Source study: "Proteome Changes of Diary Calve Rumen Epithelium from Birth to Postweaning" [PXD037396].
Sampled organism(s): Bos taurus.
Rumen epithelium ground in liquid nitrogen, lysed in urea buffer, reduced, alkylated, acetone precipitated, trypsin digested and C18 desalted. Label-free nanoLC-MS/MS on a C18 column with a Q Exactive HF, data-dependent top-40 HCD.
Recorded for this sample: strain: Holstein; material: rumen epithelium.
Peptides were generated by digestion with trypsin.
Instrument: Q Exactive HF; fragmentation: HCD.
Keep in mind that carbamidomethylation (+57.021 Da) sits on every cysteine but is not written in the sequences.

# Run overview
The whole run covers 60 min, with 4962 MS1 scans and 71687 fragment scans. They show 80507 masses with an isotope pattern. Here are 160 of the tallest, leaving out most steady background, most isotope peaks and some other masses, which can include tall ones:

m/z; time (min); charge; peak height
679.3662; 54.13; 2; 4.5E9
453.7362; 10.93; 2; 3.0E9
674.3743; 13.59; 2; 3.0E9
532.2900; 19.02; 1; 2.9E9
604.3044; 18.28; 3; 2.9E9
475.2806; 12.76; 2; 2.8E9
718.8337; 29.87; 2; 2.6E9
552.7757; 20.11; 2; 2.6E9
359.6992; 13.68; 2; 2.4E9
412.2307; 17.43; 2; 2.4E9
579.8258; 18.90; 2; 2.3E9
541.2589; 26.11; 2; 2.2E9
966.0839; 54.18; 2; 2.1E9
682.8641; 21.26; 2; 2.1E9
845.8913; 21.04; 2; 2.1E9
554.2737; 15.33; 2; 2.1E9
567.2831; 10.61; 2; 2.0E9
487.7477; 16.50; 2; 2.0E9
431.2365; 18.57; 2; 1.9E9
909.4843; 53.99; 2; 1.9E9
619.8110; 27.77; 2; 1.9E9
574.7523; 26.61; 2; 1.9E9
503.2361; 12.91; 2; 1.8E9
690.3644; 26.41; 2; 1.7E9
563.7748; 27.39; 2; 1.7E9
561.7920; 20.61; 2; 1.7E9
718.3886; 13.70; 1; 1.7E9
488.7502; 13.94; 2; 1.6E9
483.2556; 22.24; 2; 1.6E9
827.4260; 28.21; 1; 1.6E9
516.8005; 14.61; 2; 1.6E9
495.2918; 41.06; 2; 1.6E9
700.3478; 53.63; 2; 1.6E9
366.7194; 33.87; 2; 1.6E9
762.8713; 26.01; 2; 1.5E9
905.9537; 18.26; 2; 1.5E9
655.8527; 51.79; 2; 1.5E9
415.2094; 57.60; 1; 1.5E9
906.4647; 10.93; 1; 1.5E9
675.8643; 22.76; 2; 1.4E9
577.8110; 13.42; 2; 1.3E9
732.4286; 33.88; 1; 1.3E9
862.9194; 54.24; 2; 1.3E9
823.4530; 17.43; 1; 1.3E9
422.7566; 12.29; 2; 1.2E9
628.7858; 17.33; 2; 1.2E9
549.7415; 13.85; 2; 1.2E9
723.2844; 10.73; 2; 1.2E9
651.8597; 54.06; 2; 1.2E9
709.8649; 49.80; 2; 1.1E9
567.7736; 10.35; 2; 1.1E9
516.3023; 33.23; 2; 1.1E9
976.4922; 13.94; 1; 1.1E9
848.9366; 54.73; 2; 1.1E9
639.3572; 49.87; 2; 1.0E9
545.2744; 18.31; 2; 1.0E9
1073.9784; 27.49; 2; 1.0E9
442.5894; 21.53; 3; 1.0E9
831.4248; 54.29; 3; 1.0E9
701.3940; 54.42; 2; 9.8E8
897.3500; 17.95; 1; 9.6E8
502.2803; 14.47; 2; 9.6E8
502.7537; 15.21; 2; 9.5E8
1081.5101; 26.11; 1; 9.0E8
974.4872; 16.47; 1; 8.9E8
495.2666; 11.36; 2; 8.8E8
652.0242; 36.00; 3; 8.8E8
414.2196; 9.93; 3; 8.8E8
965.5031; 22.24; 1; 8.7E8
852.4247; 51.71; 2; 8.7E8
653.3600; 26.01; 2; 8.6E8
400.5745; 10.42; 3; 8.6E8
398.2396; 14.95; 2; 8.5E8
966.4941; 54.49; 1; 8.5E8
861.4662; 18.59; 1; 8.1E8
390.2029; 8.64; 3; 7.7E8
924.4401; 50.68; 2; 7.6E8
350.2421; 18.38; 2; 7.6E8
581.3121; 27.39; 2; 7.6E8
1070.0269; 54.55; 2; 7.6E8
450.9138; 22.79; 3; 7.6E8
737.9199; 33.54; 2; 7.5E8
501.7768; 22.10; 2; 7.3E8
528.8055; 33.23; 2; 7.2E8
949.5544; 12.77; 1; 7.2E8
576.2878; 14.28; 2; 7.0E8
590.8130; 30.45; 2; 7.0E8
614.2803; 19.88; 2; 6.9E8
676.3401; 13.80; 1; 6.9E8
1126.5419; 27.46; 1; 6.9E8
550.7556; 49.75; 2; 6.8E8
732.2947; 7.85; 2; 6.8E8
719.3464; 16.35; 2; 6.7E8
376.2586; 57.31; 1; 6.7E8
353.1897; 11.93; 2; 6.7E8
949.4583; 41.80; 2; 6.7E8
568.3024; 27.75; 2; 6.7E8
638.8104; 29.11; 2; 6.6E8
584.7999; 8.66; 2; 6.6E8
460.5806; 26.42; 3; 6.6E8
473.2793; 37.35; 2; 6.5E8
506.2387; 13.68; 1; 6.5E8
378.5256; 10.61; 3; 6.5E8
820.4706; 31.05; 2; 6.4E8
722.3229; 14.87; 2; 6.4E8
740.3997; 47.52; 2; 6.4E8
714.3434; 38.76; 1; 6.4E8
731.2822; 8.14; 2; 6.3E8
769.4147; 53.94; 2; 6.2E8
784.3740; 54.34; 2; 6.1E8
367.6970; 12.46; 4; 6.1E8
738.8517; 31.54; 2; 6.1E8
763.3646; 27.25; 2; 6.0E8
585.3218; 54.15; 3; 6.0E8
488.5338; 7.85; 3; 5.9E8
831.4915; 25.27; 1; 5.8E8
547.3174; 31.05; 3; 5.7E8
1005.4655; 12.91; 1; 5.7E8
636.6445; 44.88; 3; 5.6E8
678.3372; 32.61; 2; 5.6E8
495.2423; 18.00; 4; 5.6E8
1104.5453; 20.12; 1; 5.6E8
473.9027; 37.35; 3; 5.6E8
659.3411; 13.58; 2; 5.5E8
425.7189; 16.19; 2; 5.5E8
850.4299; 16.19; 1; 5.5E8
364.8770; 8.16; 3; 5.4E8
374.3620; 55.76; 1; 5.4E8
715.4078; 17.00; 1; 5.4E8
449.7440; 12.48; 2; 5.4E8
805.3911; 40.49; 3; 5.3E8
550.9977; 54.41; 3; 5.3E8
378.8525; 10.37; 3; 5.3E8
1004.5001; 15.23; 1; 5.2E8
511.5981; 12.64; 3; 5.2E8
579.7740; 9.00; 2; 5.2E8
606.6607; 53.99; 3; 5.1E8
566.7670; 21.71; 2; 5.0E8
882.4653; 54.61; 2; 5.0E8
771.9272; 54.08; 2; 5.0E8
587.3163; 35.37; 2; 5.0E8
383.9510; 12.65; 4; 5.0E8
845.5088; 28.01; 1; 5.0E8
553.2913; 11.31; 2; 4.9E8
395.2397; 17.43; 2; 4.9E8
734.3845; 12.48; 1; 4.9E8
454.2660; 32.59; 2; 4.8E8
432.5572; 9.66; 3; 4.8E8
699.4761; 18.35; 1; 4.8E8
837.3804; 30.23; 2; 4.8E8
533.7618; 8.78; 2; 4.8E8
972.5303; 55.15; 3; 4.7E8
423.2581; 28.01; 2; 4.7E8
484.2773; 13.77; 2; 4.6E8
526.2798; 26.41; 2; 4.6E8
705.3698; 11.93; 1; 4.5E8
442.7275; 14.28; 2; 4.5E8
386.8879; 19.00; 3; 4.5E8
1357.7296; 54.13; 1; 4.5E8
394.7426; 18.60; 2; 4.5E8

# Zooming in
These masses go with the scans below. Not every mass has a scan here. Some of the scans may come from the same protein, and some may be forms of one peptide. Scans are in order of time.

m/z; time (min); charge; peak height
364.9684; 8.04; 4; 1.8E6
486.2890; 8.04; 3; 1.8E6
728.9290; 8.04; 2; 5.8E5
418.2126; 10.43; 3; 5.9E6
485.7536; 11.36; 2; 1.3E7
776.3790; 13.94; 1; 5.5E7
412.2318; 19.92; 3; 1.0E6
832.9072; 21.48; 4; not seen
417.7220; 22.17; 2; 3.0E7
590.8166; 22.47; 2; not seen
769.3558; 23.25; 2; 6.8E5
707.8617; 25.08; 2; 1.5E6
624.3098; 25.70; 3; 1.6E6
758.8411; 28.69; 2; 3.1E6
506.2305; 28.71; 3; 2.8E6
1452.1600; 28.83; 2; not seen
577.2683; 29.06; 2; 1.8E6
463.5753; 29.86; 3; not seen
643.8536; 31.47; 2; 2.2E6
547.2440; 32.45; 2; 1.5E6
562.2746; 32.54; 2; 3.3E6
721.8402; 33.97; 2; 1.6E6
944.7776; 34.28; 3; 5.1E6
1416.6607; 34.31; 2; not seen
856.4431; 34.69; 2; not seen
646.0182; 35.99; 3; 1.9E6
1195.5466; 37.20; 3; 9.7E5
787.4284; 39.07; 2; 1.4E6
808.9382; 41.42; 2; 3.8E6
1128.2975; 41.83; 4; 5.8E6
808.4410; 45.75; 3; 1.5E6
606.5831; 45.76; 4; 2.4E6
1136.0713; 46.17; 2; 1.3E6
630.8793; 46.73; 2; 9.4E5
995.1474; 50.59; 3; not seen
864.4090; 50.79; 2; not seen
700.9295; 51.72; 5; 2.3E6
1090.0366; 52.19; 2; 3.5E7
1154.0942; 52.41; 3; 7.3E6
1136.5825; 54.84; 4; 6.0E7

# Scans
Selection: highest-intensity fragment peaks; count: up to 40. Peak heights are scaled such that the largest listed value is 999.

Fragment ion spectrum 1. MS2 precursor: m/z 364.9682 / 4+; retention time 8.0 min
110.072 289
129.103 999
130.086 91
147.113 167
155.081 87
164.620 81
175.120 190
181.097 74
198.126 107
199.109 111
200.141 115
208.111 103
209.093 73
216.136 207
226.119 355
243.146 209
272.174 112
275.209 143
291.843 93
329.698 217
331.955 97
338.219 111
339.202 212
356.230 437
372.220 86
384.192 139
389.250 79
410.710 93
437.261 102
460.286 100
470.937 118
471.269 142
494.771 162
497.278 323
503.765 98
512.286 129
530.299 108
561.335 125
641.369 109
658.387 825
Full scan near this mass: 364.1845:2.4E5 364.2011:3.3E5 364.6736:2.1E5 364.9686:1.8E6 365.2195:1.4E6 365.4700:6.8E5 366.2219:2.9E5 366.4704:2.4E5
What each peak is:
mz,ion
147.113,y1 +K
275.209,y2 +K
389.250,y3 +N
460.286,y4 +A
561.335,y5 +T
658.387,y6 +P
329.698,y6++
437.261,y8++ +SK
291.843,y8+++
494.771,y9++ +D
243.146,b2 +KN
356.230,b3 +I
129.103,y1-H2O
130.086,y1-NH3
372.220,y3-NH3
641.369,y6-NH3
226.119,b2-NH3
338.219,b3-H2O
339.202,b3-NH3
181.097,internal PT-H2O
198.126,internal SK-H2O
199.109,internal PT
216.136,internal SK
512.286,internal PTANK
Proposed peptide: KNILDSKPTANKK
Conf.: 99%
From: Coronin (CORO1C, A0AAA9SY31)

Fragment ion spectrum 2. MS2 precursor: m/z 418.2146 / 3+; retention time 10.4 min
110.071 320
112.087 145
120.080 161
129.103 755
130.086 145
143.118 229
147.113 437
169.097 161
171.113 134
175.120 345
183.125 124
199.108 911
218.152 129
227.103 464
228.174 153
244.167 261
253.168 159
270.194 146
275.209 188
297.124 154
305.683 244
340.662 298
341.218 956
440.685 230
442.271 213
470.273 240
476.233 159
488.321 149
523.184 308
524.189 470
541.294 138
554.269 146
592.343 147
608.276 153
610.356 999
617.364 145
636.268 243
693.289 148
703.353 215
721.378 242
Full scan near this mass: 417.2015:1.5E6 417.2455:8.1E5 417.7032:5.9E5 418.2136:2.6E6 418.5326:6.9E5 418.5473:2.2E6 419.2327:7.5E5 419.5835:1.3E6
What each peak is:
mz,ion
147.113,y1 +K
275.209,y2 +K
488.321,y4 +NV
617.364,y5 +E
523.184,b4
636.268,b5 +L
129.103,y1-H2O
130.086,y1-NH3
608.276,a5
120.080,F immonium
Proposed peptide: MN(deam)EFLENVKK
Conf.: 95%
From: Nipsnap homolog 3A (NIPSNAP3A, G3X6L8)

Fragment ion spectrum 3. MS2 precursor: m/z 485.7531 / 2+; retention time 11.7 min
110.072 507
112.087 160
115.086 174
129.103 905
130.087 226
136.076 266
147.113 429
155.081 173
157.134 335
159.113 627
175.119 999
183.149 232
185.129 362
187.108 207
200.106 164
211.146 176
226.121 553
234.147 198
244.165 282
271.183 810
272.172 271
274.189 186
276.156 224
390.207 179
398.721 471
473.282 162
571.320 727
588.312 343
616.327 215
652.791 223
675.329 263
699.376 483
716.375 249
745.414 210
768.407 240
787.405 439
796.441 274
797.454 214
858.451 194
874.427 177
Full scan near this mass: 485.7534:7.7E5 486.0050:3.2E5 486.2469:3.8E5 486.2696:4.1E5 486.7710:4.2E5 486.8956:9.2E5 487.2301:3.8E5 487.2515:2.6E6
What each peak is:
mz,ion
175.119,y1 +R
272.172,y2 +P
571.320,y5 +AEV
699.376,y6 +Q
796.441,y7 +P
398.721,y7++
390.207,y7-NH3++
112.087,R-NH3 immonium
Proposed peptide: SSPQAEVPR
Conf.: 99%
From: LIM domain 7 (LMO7, A0A3Q1M7E1)

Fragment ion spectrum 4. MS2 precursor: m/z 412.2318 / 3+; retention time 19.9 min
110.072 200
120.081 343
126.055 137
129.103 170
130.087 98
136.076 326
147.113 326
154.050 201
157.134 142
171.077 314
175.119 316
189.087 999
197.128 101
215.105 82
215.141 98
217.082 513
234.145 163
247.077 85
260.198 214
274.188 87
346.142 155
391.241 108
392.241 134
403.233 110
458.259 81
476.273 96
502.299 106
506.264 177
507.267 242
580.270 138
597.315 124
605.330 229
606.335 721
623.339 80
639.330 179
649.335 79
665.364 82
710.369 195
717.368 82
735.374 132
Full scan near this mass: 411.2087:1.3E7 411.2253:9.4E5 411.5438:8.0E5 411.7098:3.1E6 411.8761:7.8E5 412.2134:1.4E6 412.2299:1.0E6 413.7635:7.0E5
What each peak is:
mz,ion
175.119,y1 +R
274.188,y2 +V
403.233,y3 +E
502.299,y4 +V
665.364,y5 +Y
136.076,Y immonium
Proposed peptide: AKDGVVYVEVR
Conf.: 90%
From: Adenosine deaminase (ADA, P56658)

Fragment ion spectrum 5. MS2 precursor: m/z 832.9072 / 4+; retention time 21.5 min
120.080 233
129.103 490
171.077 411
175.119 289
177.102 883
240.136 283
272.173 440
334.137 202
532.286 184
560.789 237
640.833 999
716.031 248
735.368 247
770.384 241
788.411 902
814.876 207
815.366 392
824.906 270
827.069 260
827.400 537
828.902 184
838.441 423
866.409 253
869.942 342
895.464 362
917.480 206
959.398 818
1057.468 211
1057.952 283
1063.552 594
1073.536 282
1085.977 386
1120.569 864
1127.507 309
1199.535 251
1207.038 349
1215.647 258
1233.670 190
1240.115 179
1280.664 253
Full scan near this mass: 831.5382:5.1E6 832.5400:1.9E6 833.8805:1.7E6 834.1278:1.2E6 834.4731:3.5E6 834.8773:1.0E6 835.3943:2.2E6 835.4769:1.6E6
What each peak is:
mz,ion
788.411,y7
1215.647,y11
1127.507,b10
814.876,b14++
959.398,b16++ +CE
1057.468,b18++ +PV
1085.977,b19++ +G
1207.038,b21++ +LE
129.103,y1-H2O
Proposed peptide: REPVEQTGDDERTDCEPVGLEKPIEQSSK
Conf.: 90%
From: a variant or close relative of Scaffold attachment factor B (SAFB, A0AAF6DM79)

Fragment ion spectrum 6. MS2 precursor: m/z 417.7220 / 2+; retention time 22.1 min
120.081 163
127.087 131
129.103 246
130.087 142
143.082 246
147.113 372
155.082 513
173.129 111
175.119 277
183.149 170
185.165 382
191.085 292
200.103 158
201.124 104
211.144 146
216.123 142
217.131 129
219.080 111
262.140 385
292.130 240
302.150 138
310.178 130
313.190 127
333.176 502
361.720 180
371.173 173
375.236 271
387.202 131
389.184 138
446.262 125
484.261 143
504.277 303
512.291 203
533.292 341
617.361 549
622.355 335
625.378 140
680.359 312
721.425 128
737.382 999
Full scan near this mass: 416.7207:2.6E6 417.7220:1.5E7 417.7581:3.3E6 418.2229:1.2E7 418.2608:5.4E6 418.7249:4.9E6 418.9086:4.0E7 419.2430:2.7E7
What each peak is: -
Proposed peptide: not identified

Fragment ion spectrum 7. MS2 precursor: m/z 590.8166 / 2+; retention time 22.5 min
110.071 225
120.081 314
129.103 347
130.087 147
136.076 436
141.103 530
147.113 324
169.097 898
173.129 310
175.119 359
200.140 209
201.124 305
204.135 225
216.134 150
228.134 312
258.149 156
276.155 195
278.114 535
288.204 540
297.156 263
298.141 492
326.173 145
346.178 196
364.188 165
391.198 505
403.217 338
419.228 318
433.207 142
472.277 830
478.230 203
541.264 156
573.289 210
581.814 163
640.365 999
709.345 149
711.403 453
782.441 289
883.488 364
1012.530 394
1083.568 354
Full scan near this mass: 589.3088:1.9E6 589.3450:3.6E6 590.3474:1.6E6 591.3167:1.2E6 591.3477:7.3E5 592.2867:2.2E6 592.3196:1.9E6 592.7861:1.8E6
What each peak is:
mz,ion
147.113,y1 +K
276.155,y2 +E
472.277,y4 +PV
640.365,y6 +PA
711.403,y7 +A
782.441,y8 +A
883.488,y9 +T
1012.530,y10 +E
1083.568,y11 +A
169.097,b2 +PA
298.141,b3 +E
541.264,b6 +TAA
709.345,b8 +PA
129.103,y1-H2O
130.087,y1-NH3
141.103,a2
581.814,parent-H2O++
326.173,internal PVE
Proposed peptide: PAETAAPAPVEK
Conf.: 99%
From: H1.5 linker histone, cluster member (H1-5, A0AAA9S219)

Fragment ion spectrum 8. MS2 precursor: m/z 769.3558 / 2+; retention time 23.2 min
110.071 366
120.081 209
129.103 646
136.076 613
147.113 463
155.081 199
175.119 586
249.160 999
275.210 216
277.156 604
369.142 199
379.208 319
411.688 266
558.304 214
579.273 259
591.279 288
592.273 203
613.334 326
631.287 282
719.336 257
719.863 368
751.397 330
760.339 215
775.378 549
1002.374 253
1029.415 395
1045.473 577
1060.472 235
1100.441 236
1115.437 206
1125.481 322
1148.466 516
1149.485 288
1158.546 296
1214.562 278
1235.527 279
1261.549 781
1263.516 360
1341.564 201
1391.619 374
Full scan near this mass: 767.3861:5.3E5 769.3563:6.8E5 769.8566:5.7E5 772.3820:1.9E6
What each peak is:
mz,ion
147.113,y1 +K
275.210,y2 +K
1148.466,y9
1261.549,y10 +I
631.287,y10++
277.156,b2 +YL
1029.415,b8
1100.441,b9 +A
1263.516,b10 +Y
1391.619,b11 +K
129.103,y1-H2O
249.160,a2
760.339,parent-H2O++
136.076,Y immonium
Proposed peptide: YLIEEDEDAYKK with a sodium ion in place of a proton (+21.982 Da); the site is not settled
Conf.: 90%
From: Large ribosomal subunit protein uL18 (RPL5, Q58DW5)

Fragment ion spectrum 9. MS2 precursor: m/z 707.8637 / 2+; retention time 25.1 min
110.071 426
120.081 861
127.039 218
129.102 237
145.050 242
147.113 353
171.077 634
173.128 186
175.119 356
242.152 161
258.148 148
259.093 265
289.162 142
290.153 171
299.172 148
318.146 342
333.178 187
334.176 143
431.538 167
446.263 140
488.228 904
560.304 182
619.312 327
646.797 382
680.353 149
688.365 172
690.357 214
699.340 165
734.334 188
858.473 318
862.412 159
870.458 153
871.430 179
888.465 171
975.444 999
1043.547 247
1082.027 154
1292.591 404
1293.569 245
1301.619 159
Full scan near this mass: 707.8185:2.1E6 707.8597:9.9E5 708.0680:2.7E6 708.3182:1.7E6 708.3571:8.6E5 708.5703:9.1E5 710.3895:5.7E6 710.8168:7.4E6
What each peak is:
mz,ion
147.113,y1 +K
560.304,y5
688.365,y6 +Q
858.473,y8 +GL
1043.547,y10 +GQ
259.093,b2 +EE
129.102,y1-H2O
258.148,y2-NH3
Proposed peptide: EELGQGLQGVEQK
Conf.: 99%
From: Cytoskeleton associated protein 4 (CKAP4, F1ME65)

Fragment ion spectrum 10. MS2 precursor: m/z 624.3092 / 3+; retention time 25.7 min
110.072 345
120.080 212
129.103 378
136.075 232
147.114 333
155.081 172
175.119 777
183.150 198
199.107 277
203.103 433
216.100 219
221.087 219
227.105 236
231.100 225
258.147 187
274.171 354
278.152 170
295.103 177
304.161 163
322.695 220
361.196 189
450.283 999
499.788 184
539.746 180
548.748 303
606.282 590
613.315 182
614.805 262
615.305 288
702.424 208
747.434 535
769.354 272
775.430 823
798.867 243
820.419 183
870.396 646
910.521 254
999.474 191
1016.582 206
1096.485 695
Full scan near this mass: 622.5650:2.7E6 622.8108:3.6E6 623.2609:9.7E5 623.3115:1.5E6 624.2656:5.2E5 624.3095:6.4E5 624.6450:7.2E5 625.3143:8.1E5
What each peak is:
mz,ion
175.119,y1 +R
304.161,y2 +E
606.282,y5 +SQS
769.354,y6 +Y
870.396,y7 +T
1096.485,y9 +PE
548.748,y9++
450.283,b4
274.171,b5++ +P
322.695,b6++ +P
775.430,b7 +M
539.746,y9-H2O++
747.434,a7
136.075,Y immonium
Proposed peptide: RPPVPPMPETYSQSER
Conf.: 99%
From: LIM domain 7 (LMO7, A0A3Q1M7E1)

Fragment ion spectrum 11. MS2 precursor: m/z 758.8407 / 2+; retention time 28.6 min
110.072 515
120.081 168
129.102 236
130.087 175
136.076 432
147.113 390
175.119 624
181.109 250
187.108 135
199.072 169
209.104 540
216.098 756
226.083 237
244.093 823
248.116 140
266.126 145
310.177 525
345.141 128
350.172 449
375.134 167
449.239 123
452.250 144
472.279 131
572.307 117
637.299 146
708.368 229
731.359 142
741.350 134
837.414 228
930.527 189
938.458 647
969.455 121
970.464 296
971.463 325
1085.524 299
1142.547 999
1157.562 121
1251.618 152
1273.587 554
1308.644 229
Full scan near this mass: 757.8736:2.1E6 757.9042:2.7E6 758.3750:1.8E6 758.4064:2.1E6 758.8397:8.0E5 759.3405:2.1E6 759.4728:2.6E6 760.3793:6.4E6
What each peak is:
mz,ion
175.119,y1 +R
708.368,y5
837.414,y6 +E
938.458,y7 +T
1085.524,y8 +F
1142.547,y9 +G
1273.587,y10 +M
637.299,y10++
244.093,b2 +NE
375.134,b3 +M
226.083,b2-H2O
216.098,a2
120.081,F immonium
Proposed peptide: NEMGFTEEEFKR
Conf.: 99%
From: Adenosine deaminase (ADA, P56658)

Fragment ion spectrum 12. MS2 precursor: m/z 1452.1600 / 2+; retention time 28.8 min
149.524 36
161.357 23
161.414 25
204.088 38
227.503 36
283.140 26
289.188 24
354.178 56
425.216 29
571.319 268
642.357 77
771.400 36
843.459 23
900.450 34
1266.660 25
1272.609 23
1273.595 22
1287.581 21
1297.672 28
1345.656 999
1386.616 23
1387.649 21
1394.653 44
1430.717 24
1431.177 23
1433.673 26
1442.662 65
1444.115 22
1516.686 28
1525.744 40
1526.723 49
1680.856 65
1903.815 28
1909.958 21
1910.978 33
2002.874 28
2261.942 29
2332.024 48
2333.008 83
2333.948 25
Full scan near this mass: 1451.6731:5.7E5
What each peak is:
mz,ion
289.188,y3 +AAK
571.319,y6 +PGQ
642.357,y7 +A
771.400,y8 +E
900.450,y9 +E
1386.616,y13
1272.609,b11
1516.686,b13 +ED
1903.815,b16 +EEE
2002.874,b17 +V
2332.024,b20 +EEA
1442.662,parent-H2O++
283.140,internal PGQ
354.178,internal APGQ
425.216,internal PGQAA
2333.008,b20 iso1
Proposed peptide: VTEGTIREEQEEDEEEVEEAPGQAAK selected as M+1
Conf.: 90%
From: Protein 4.1 (EPB41L2, A0A3Q1LWK1)

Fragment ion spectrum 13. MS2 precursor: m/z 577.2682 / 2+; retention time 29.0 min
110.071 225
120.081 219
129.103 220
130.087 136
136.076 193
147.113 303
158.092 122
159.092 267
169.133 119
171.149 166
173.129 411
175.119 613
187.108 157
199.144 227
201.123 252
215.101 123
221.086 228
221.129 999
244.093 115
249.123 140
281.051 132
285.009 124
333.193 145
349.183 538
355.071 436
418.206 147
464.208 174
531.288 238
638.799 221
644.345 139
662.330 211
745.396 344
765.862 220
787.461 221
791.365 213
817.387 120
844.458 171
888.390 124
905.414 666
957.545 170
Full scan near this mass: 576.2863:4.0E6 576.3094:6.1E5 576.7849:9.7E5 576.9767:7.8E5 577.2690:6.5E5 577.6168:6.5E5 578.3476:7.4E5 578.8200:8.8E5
What each peak is:
mz,ion
175.119,y1 +R
418.206,y3 +QD
531.288,y4 +L
662.330,y5 +M
791.365,y6 +E
905.414,y7 +N
249.123,b2 +TF
158.092,y1-NH3
888.390,y7-NH3
221.129,a2
120.081,F immonium
Proposed peptide: TFNEMLQDR
Conf.: 99%
From: LIM domain 7 (LMO7, A0A3Q1M7E1)

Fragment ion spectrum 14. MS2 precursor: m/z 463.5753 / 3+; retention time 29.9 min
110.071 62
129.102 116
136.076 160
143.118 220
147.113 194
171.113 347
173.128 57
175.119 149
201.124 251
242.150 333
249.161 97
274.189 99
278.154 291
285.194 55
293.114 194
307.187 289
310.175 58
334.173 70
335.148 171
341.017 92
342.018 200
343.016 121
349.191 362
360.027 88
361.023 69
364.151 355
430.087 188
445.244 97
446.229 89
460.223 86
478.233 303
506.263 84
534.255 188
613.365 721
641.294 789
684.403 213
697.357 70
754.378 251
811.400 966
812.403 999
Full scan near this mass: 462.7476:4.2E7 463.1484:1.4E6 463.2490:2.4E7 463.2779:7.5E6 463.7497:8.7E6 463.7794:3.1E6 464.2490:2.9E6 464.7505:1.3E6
What each peak is:
mz,ion
147.113,y1 +K
278.154,y2 +M
171.113,b2 +GI
478.233,b5 +SGY
754.378,b7 +IY
811.400,b8 +G
129.102,y1-H2O
460.223,b5-H2O
143.118,a2
136.076,Y immonium
812.403,b8 iso1
Proposed peptide: GISGYIYGLWMK selected as M+1
Conf.: 99%
From: Transcription initiation factor TFIID subunit 2 (TAF2, F1MME0)

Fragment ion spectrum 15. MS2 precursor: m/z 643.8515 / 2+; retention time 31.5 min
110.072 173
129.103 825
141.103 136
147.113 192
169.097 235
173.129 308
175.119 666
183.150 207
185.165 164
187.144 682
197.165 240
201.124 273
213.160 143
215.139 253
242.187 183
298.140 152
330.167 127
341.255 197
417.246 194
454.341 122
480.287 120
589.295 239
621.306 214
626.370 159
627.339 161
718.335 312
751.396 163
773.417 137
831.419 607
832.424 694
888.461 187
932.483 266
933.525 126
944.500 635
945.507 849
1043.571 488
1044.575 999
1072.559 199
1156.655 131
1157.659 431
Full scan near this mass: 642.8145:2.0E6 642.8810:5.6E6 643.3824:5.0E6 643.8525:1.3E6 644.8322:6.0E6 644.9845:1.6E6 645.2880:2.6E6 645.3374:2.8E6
What each peak is:
mz,ion
147.113,y1 +K
773.417,y7
1072.559,y10 +DAL
215.139,b2 +TL
330.167,b3 +D
129.103,y1-H2O
242.187,y2-H2O
187.144,a2
Proposed peptide: TLDALENAQAIK
Conf.: 90%
From: NLR family member X1 (NLRX1, A7MB19)

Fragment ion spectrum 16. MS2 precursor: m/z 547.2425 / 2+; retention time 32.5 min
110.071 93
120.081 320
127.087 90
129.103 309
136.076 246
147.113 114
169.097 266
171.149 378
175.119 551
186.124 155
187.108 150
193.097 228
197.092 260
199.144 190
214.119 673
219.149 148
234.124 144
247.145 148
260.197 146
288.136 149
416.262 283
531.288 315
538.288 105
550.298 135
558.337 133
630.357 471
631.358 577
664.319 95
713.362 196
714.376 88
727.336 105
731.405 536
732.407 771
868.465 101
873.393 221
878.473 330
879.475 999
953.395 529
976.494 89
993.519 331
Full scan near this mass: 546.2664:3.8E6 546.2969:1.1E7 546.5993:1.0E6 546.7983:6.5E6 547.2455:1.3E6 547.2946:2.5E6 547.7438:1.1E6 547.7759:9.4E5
What each peak is:
mz,ion
175.119,y1 +R
550.298,y4 +VEF
713.362,y5 +Y
873.393,y6 +C
193.097,a2
120.081,F immonium
136.076,Y immonium
Proposed peptide: GYCYVEFR
Conf.: 99%
From: Spliceosome associated factor 3, U4/U6 recycling protein (SART3, A0ABI0NTJ2)
Likely co-fragmented peptide: VNFTVDQIR, charge 2, m/z 546.30; its peaks: b2 214.119, y3 416.262, y4 531.288, y5 630.357, y6 731.405, y7 878.473

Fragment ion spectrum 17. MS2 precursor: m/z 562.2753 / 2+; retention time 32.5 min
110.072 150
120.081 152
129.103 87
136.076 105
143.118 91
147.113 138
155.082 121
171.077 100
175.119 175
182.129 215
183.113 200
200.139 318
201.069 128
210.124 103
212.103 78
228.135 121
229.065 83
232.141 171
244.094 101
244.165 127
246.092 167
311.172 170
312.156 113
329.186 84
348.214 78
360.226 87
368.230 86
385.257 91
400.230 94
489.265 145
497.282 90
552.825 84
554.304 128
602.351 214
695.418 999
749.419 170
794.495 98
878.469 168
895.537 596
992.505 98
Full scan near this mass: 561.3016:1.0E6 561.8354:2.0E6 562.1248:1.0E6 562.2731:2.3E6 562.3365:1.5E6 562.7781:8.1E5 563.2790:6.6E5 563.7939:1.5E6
What each peak is:
mz,ion
147.113,y1 +K
360.226,y3 +NV
489.265,y4 +E
602.351,y5 +L
749.419,y6 +F
878.469,y7 +E
992.505,y8 +N
246.092,b2 +MN
129.103,y1-H2O
229.065,b2-NH3
120.081,F immonium
Proposed peptide: MNEFLENVK
Conf.: 99%
From: Nipsnap homolog 3A (NIPSNAP3A, G3X6L8)
Likely co-fragmented peptide: QVTVPNVPIR, charge 2, m/z 561.84; its peaks: y1 175.119, b2 228.135, y3 385.257, y6 695.418, y7 794.495, y8 895.537

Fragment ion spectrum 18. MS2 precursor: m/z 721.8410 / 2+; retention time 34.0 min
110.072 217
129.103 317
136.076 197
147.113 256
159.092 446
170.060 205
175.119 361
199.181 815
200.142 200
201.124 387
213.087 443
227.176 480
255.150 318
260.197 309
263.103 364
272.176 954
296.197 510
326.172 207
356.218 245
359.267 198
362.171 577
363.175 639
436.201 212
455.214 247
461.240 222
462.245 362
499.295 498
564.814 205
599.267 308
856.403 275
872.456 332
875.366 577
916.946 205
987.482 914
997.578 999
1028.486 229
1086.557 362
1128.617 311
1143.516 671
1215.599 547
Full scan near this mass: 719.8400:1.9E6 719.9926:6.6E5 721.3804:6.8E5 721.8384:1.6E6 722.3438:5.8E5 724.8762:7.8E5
What each peak is:
mz,ion
147.113,y1 +K
436.201,y4 +SSD
599.267,y5 +Y
856.403,y8 +SGI
1028.486,y10 +AT
1143.516,y11 +D
129.103,y1-H2O
272.176,a2
136.076,Y immonium
159.092,W immonium
Proposed peptide: WIDATSGIYSSDK
Conf.: 99%
From: LIM domain 7 (LMO7, A0A3Q1M7E1)

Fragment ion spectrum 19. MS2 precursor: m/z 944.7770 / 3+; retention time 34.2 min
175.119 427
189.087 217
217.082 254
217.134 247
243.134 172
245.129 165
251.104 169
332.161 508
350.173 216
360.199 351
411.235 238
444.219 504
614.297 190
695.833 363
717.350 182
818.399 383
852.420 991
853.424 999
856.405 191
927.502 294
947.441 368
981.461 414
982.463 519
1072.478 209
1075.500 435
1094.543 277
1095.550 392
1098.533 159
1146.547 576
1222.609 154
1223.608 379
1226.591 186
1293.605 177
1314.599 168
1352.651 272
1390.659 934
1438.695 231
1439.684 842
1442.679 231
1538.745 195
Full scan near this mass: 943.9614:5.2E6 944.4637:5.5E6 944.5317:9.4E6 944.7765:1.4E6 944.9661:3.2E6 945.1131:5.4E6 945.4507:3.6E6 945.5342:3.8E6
What each peak is:
mz,ion
175.119,y1 +R
444.219,y4 +GPD
717.350,y7 +SSV
818.399,y8 +T
947.441,y9 +E
1075.500,y10 +Q
1146.547,y11 +A
1293.605,y12 +F
1390.659,y13 +P
695.833,y13++
217.082,b2 +SE
856.405,b8
1072.478,b10 +SE
1314.599,b12 +LE
350.173,y7-H2O++
189.087,a2
217.134,internal PF-CO
243.134,internal EL
245.129,internal PF
Proposed peptide: SEPVKEEGSELEQPFAQETSSVGPDR
Conf.: 99%
From: Scaffold attachment factor B (SAFB, A0AAF6DM79)

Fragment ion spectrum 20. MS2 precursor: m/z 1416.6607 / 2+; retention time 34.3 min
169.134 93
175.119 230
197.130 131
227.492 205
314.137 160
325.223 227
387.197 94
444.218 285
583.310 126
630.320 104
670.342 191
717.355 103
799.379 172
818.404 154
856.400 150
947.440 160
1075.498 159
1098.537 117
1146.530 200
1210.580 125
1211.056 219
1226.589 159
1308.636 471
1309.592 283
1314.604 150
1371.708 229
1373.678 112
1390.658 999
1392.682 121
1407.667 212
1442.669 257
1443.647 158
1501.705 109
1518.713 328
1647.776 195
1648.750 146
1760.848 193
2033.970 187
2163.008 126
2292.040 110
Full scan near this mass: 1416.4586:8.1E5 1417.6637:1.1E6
Same neutral mass as scan 19, at another charge and at about the same time. The peaks in common include that scan's y1, y4, y7, y8, y9, y10, y11 and y13.
What each peak is:
mz,ion
175.119,y1 +R
387.197,y3 +PD
444.218,y4 +G
630.320,y6 +SV
717.355,y7 +S
818.404,y8 +T
947.440,y9 +E
1075.498,y10 +Q
1146.530,y11 +A
1390.658,y13 +PF
1518.713,y14 +Q
1647.776,y15 +E
1760.848,y16 +L
2033.970,y19 +GSE
2163.008,y20 +E
2292.040,y21 +E
1210.580,y22++ +K
1308.636,y24++ +PV
314.137,b3 +SEP
670.342,b6 +VKE
799.379,b7 +E
856.400,b8 +G
1314.604,b12
1442.669,b13 +Q
1501.705,y14-NH3
1407.667,parent-H2O++
169.134,internal PV-CO
197.130,internal PV
325.223,internal PVK
583.310,internal PVKEE
Proposed peptide: SEPVKEEGSELEQPFAQETSSVGPDR
Conf.: 99%
From: Scaffold attachment factor B (SAFB, A0AAF6DM79)

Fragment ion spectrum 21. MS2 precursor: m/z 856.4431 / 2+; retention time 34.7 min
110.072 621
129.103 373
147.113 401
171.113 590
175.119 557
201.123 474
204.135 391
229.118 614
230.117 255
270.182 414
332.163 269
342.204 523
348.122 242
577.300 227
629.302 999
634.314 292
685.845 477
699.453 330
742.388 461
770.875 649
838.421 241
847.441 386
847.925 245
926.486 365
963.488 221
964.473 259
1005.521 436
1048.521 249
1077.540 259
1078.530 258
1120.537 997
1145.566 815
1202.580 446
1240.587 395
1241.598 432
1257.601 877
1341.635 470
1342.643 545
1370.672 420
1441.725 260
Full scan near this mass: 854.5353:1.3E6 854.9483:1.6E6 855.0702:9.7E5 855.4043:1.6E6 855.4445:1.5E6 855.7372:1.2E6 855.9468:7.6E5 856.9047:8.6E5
What each peak is:
mz,ion
175.119,y1 +R
1005.521,y8
1120.537,y9 +D
1257.601,y10 +H
629.302,y10++
1370.672,y11 +L
685.845,y11++
742.388,y12++ +L
229.118,b2 +DL
342.204,b3 +L
1240.587,y10-NH3
201.123,a2
847.441,parent-H2O++
847.925,parent-NH3++
110.072,H immonium
1241.598,y10-NH3 iso1
Proposed peptide: DLLLHDQCQVTTLR
Conf.: 90%
From: NLR family member X1 (NLRX1, A7MB19)

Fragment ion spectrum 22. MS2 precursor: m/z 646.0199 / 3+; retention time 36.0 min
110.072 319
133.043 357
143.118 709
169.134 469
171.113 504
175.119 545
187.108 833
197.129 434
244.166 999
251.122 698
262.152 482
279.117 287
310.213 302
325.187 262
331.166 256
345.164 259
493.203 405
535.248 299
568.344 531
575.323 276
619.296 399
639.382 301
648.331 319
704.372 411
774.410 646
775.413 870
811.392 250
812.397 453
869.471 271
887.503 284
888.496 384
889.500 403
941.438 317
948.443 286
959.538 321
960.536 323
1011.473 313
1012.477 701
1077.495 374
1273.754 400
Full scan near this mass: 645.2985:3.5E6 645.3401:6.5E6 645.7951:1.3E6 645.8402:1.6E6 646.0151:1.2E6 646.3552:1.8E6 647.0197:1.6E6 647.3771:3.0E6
What each peak is: -
Proposed peptide: unassigned

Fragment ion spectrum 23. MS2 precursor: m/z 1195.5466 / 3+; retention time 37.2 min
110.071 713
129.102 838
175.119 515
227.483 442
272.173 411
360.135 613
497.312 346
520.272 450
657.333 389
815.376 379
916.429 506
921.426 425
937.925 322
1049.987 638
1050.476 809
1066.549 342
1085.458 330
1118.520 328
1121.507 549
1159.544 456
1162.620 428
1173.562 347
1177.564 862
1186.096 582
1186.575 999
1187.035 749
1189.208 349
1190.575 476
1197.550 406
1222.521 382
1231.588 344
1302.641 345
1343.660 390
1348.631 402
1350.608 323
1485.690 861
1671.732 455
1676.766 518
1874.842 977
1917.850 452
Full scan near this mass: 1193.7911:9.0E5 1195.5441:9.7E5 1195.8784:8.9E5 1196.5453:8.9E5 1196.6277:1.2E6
What each peak is:
mz,ion
520.272,y5
657.333,y6 +H
1159.544,y11
1343.660,y13 +LA
1049.987,y20++
1118.520,y21++ +H
1197.550,y23++ +SA
1671.732,y31++
815.376,b7
1190.575,b10 +LFD
1348.631,b12 +SA
1485.690,b13 +H
129.102,y1-H2O
1189.208,parent-H2O+++
110.071,H immonium
Proposed peptide: KLAEEEDLFDSAHPEEGDLDLANESTAHAQSSK selected as M+1
Conf.: 90%
From: Scaffold attachment factor B (SAFB, A0AAF6DM79)

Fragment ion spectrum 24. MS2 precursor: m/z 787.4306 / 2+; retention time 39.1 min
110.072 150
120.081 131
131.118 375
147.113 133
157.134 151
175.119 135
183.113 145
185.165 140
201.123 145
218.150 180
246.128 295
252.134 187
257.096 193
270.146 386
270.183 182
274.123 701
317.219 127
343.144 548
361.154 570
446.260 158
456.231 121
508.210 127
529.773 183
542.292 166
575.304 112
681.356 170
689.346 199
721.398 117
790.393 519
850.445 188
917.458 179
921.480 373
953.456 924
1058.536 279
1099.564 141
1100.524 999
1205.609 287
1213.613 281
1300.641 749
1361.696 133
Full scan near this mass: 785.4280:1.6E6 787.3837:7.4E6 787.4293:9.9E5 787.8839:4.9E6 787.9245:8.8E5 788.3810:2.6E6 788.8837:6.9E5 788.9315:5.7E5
What each peak is:
mz,ion
175.119,y1 +R
721.398,y6
850.445,y7 +E
921.480,y8 +A
1058.536,y9 +H
529.773,y9++
1205.609,y10 +F
1361.696,y12 +GV
681.356,y12++
270.183,b3 +LVG
185.165,a2
110.072,H immonium
120.081,F immonium
Proposed peptide: LVGVFHAEYGVLNR
Conf.: 99%
From: Nipsnap homolog 3A (NIPSNAP3A, G3X6L8)
Likely co-fragmented peptide: LCSLFYTNEEVAK, charge 2, m/z 787.38; its peaks: y1 147.113, y2 218.150, b2 274.123, y3 317.219, b3 361.154, y4 446.260, y5 575.304, y6 689.346, y7 790.393, y8 953.456, y9 1100.524, y10 1213.613, y11 1300.641

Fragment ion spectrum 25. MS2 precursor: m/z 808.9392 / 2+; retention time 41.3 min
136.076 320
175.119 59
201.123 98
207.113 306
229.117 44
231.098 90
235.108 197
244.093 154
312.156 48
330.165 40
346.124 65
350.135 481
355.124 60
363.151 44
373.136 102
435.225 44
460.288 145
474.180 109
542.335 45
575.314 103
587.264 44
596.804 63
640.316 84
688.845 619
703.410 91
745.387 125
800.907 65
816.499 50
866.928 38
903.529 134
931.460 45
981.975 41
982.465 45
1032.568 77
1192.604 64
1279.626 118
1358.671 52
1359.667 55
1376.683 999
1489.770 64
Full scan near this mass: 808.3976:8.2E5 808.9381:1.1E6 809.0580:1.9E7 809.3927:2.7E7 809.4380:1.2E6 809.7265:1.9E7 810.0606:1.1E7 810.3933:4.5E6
What each peak is: -
Proposed peptide: unknown
Some peaks fit a peptide that may have been co-isolated: YADLTEDQLPSCESLKDTIAR, charge 3, m/z 809.06; its peaks: y1 175.119, b2 235.108, b3 350.135, y4 460.288, y5 575.314, y6 703.410, y7 816.499, y8 903.529, y9 1032.568, y10 1192.604, y11 1279.626, y12 1376.683, y13 1489.770

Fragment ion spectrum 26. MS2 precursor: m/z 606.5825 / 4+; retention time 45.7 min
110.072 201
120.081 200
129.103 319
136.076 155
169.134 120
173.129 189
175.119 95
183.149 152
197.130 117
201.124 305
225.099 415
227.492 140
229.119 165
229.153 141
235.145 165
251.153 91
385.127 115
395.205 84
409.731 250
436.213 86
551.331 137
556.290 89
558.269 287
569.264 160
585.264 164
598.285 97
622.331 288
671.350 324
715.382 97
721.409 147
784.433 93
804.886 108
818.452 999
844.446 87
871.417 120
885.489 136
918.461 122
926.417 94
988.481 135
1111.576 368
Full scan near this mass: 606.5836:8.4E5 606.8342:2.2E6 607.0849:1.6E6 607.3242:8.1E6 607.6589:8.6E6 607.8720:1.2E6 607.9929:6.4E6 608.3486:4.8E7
What each peak is:
mz,ion
175.119,y1 +R
395.205,y3 +YG
558.269,y4 +Y
671.350,y5 +L
784.433,y6 +I
885.489,y7 +T
1111.576,y9 +PE
556.290,y9++
229.119,b2 +VE
715.382,b6
201.124,a2
110.072,H immonium
136.076,Y immonium
Proposed peptide: VELHVHLDGAIKPETILYYGR
Conf.: 90%
From: Adenosine deaminase (ADA, P56658)

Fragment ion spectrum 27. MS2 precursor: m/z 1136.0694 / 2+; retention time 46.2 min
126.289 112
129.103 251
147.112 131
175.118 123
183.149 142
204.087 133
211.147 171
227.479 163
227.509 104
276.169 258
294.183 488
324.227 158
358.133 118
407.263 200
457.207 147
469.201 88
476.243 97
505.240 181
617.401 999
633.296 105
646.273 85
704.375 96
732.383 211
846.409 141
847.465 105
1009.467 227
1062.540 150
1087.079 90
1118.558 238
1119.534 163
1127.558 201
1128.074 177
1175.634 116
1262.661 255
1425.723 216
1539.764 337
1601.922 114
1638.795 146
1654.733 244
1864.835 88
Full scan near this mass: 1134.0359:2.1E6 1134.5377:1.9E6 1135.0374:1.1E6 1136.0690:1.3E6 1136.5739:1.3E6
What each peak is:
mz,ion
147.112,y1 +K
294.183,y2 +F
407.263,y3 +I
617.401,y5 +PL
847.465,y7 +DD
1062.540,y9 +NT
1175.634,y10 +L
1262.661,y11 +S
1425.723,y12 +Y
1539.764,y13 +N
276.169,b2 +FK
505.240,b4 +ND
633.296,b5 +Q
846.409,b7 +VN
1009.467,b8 +Y
1654.733,b14
129.103,y1-H2O
1127.558,parent-NH3++
324.227,internal PLI
358.133,internal NDQ
Proposed peptide: FKNDQVNYSLNTDDPLIFK
Conf.: 99%
From: Adenosine deaminase (ADA, P56658)

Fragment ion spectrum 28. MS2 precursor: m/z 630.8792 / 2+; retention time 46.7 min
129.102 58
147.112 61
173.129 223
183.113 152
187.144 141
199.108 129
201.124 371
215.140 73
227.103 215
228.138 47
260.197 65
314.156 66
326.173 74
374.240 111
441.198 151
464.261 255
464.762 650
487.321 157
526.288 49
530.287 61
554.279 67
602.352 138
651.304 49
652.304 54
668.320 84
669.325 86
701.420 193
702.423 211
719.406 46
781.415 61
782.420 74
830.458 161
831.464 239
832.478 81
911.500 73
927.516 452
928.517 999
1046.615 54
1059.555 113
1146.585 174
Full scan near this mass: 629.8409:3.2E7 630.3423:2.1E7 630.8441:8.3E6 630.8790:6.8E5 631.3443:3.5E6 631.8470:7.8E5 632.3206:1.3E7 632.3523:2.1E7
What each peak is:
mz,ion
719.406,y7
832.478,y8 +L
1046.615,y10 +LT
215.140,b2 +TI
187.144,a2
Proposed peptide: TILTLTGVSSLR
Conf.: 90%
From: Glycerol-3-phosphate phosphatase (PGP, Q2T9S4)

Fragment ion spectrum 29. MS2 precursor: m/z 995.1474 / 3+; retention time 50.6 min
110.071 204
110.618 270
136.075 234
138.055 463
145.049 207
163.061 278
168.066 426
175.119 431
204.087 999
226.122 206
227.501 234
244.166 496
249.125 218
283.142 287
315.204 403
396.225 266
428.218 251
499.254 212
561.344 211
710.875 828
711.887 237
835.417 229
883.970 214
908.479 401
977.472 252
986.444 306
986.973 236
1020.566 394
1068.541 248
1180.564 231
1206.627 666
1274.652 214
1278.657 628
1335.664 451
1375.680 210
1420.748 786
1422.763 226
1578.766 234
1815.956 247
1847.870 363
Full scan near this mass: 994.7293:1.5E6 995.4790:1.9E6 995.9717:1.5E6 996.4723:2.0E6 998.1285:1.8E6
What each peak is:
mz,ion
1068.541,y9
1278.657,y11 +PL
835.417,b7
136.075,Y immonium
Proposed peptide: KLEEMGFMDVGPENQPLSLQETYEAK
Conf.: 60%
From: Septin-10 (SEPTIN10, Q2KJB1), if the peptide is right

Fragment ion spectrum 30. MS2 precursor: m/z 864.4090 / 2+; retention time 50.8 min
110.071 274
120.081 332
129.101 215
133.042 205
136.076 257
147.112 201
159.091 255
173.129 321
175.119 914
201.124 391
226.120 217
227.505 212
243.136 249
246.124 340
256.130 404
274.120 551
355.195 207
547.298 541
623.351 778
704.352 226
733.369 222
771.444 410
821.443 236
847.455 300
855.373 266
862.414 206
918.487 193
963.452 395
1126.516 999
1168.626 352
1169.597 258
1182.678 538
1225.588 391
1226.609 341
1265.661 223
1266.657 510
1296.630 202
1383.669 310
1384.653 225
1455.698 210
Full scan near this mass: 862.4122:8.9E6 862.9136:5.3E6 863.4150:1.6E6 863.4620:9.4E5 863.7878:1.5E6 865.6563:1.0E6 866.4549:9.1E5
What each peak is:
mz,ion
175.119,y1 +R
547.298,y5
733.369,y7 +AD
862.414,y8 +E
963.452,y9 +T
1126.516,y10 +Y
1225.588,y11 +V
1296.630,y12 +A
1383.669,y13 +S
274.120,b2 +SW
246.124,a2
120.081,F immonium
136.076,Y immonium
159.091,W immonium
Proposed peptide: SWASAVYTEADGAFPR
Conf.: 99%
From: LIM domain 7 (LMO7, A0A3Q1M7E1)

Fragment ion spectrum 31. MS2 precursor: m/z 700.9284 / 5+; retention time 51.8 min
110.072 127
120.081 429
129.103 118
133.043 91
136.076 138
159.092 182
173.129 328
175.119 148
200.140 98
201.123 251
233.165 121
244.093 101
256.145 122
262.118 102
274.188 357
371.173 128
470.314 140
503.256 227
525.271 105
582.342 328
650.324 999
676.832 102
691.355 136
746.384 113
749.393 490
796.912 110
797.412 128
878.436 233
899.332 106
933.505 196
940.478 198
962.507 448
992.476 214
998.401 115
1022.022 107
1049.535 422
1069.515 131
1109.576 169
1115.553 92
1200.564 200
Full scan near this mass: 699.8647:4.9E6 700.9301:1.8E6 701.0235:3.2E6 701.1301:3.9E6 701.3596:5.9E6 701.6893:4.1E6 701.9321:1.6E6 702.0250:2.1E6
What each peak is:
mz,ion
175.119,y1 +R
274.188,y2 +V
470.314,y4 +PV
1049.535,y9
525.271,y9++
746.384,y13++
796.912,y14++ +T
1022.022,y18++
899.332,b7-NH3
998.401,b8-NH3
371.173,internal PWS
110.072,H immonium
120.081,F immonium
133.043,C(cam) immonium
136.076,Y immonium
159.092,W immonium
797.412,y14++ iso1
Proposed peptide: QENMHFEVCPWSSYLTGAWKPDTEHPVVR
Conf.: 90%
From: Adenosine deaminase (ADA, P56658)

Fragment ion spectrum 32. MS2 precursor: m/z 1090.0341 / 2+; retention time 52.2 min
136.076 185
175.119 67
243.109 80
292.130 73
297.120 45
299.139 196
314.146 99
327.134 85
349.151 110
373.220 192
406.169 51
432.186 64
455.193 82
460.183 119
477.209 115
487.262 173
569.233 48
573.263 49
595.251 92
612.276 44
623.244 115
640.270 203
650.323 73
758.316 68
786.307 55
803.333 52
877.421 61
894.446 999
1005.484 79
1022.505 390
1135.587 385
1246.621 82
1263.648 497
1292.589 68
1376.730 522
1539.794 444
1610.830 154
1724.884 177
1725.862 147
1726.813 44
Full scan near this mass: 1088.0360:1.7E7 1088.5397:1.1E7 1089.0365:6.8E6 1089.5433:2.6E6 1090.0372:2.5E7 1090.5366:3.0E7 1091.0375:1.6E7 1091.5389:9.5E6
What each peak is:
mz,ion
175.119,y1 +R
373.220,y3 +PT
487.262,y4 +N
650.323,y5 +Y
894.446,y7 +PF
1022.505,y8 +Q
1135.587,y9 +L
1263.648,y10 +Q
1376.730,y11 +L
1539.794,y12 +Y
1610.830,y13 +A
1724.884,y14 +N
327.134,b2 +YY
455.193,b3 +Q
569.233,b4 +N
640.270,b5 +A
803.333,b6 +Y
877.421,y7-NH3
1005.484,y8-NH3
1246.621,y10-NH3
623.244,b5-NH3
786.307,b6-NH3
299.139,a2
612.276,a5
243.109,internal QN
292.130,internal YQ
314.146,internal QNA
349.151,internal NAY
406.169,internal YQN
477.209,internal YQNA
136.076,Y immonium
Proposed peptide: YYQNAYLQLQPFYNPTR
Conf.: 75%

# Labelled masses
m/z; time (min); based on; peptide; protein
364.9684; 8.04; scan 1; KNILDSKPTANKK; CORO1C
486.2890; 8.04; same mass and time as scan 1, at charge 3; KNILDSKPTANKK; CORO1C
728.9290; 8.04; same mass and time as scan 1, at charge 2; KNILDSKPTANKK; CORO1C
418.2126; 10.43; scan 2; MN(deam)EFLENVKK; NIPSNAP3A
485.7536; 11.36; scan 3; SSPQAEVPR; LMO7
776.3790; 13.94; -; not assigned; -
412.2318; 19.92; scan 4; AKDGVVYVEVR; ADA
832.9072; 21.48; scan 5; REPVEQTGDDERTDCEPVGLEKPIEQSSK; a variant or close relative of SAFB
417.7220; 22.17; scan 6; not assigned; -
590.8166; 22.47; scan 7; PAETAAPAPVEK; H1-5
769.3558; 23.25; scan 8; YLIEEDEDAYKK and a sodium ion in place of a proton (+21.982 Da), position not fixed by the fragments; RPL5
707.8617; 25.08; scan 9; EELGQGLQGVEQK; CKAP4
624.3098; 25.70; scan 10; RPPVPPMPETYSQSER; LMO7
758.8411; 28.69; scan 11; NEMGFTEEEFKR; ADA
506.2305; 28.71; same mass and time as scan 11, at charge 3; NEMGFTEEEFKR; ADA
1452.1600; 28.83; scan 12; VTEGTIREEQEEDEEEVEEAPGQAAK selected as M+1; EPB41L2
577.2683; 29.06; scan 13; TFNEMLQDR; LMO7
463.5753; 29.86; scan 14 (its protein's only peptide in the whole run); GISGYIYGLWMK selected as M+1; TAF2 (rests on one peptide)
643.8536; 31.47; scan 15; TLDALENAQAIK; NLRX1
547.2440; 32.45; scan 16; GYCYVEFR; SART3
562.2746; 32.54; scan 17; MNEFLENVK; NIPSNAP3A
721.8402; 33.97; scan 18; WIDATSGIYSSDK; LMO7
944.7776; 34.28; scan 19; SEPVKEEGSELEQPFAQETSSVGPDR; SAFB
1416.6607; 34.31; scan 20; SEPVKEEGSELEQPFAQETSSVGPDR; SAFB
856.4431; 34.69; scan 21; DLLLHDQCQVTTLR; NLRX1
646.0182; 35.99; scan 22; not assigned; -
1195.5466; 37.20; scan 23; KLAEEEDLFDSAHPEEGDLDLANESTAHAQSSK selected as M+1; SAFB
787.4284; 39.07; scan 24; LVGVFHAEYGVLNR; NIPSNAP3A
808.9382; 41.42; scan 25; not assigned; -
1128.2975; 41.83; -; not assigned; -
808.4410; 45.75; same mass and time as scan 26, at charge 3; VELHVHLDGAIKPETILYYGR; ADA
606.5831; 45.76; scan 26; VELHVHLDGAIKPETILYYGR; ADA
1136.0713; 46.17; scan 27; FKNDQVNYSLNTDDPLIFK; ADA
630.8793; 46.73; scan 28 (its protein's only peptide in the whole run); TILTLTGVSSLR; PGP (rests on one peptide)
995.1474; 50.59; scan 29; KLEEMGFMDVGPENQPLSLQETYEAK (uncertain); SEPTIN10, if the peptide is right
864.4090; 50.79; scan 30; SWASAVYTEADGAFPR; LMO7
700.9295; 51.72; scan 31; QENMHFEVCPWSSYLTGAWKPDTEHPVVR; ADA
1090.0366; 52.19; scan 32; YYQNAYLQLQPFYNPTR (uncertain); -
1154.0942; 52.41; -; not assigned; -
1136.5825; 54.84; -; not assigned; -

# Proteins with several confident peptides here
- Scans 2, 17 and 24: 3 peptides of Nipsnap homolog 3A (NIPSNAP3A, G3X6L8). These scans cover residues 49-58 and 180-193 of its 247 residues.
- Scans 3, 10, 13, 18 and 30: 5 peptides of LIM domain 7 (LMO7, A0A3Q1M7E1). These scans cover residues 287-302, 869-877, 904-919, 1114-1122 and 1250-1262 of its 1781 residues.
- Scans 4, 11, 26, 27 and 31: 5 peptides of Adenosine deaminase (ADA, P56658). These scans cover residues 12-32, 91-101, 254-301 and 313-324 of its 363 residues.
- Scans 5, 19, 20 and 23: 3 peptides of Scaffold attachment factor B (SAFB, A0AAF6DM79) or of its close relatives.
- Scans 15 and 21: 2 peptides of NLR family member X1 (NLRX1, A7MB19). These scans cover residues 646-657 and 770-783 of its 973 residues.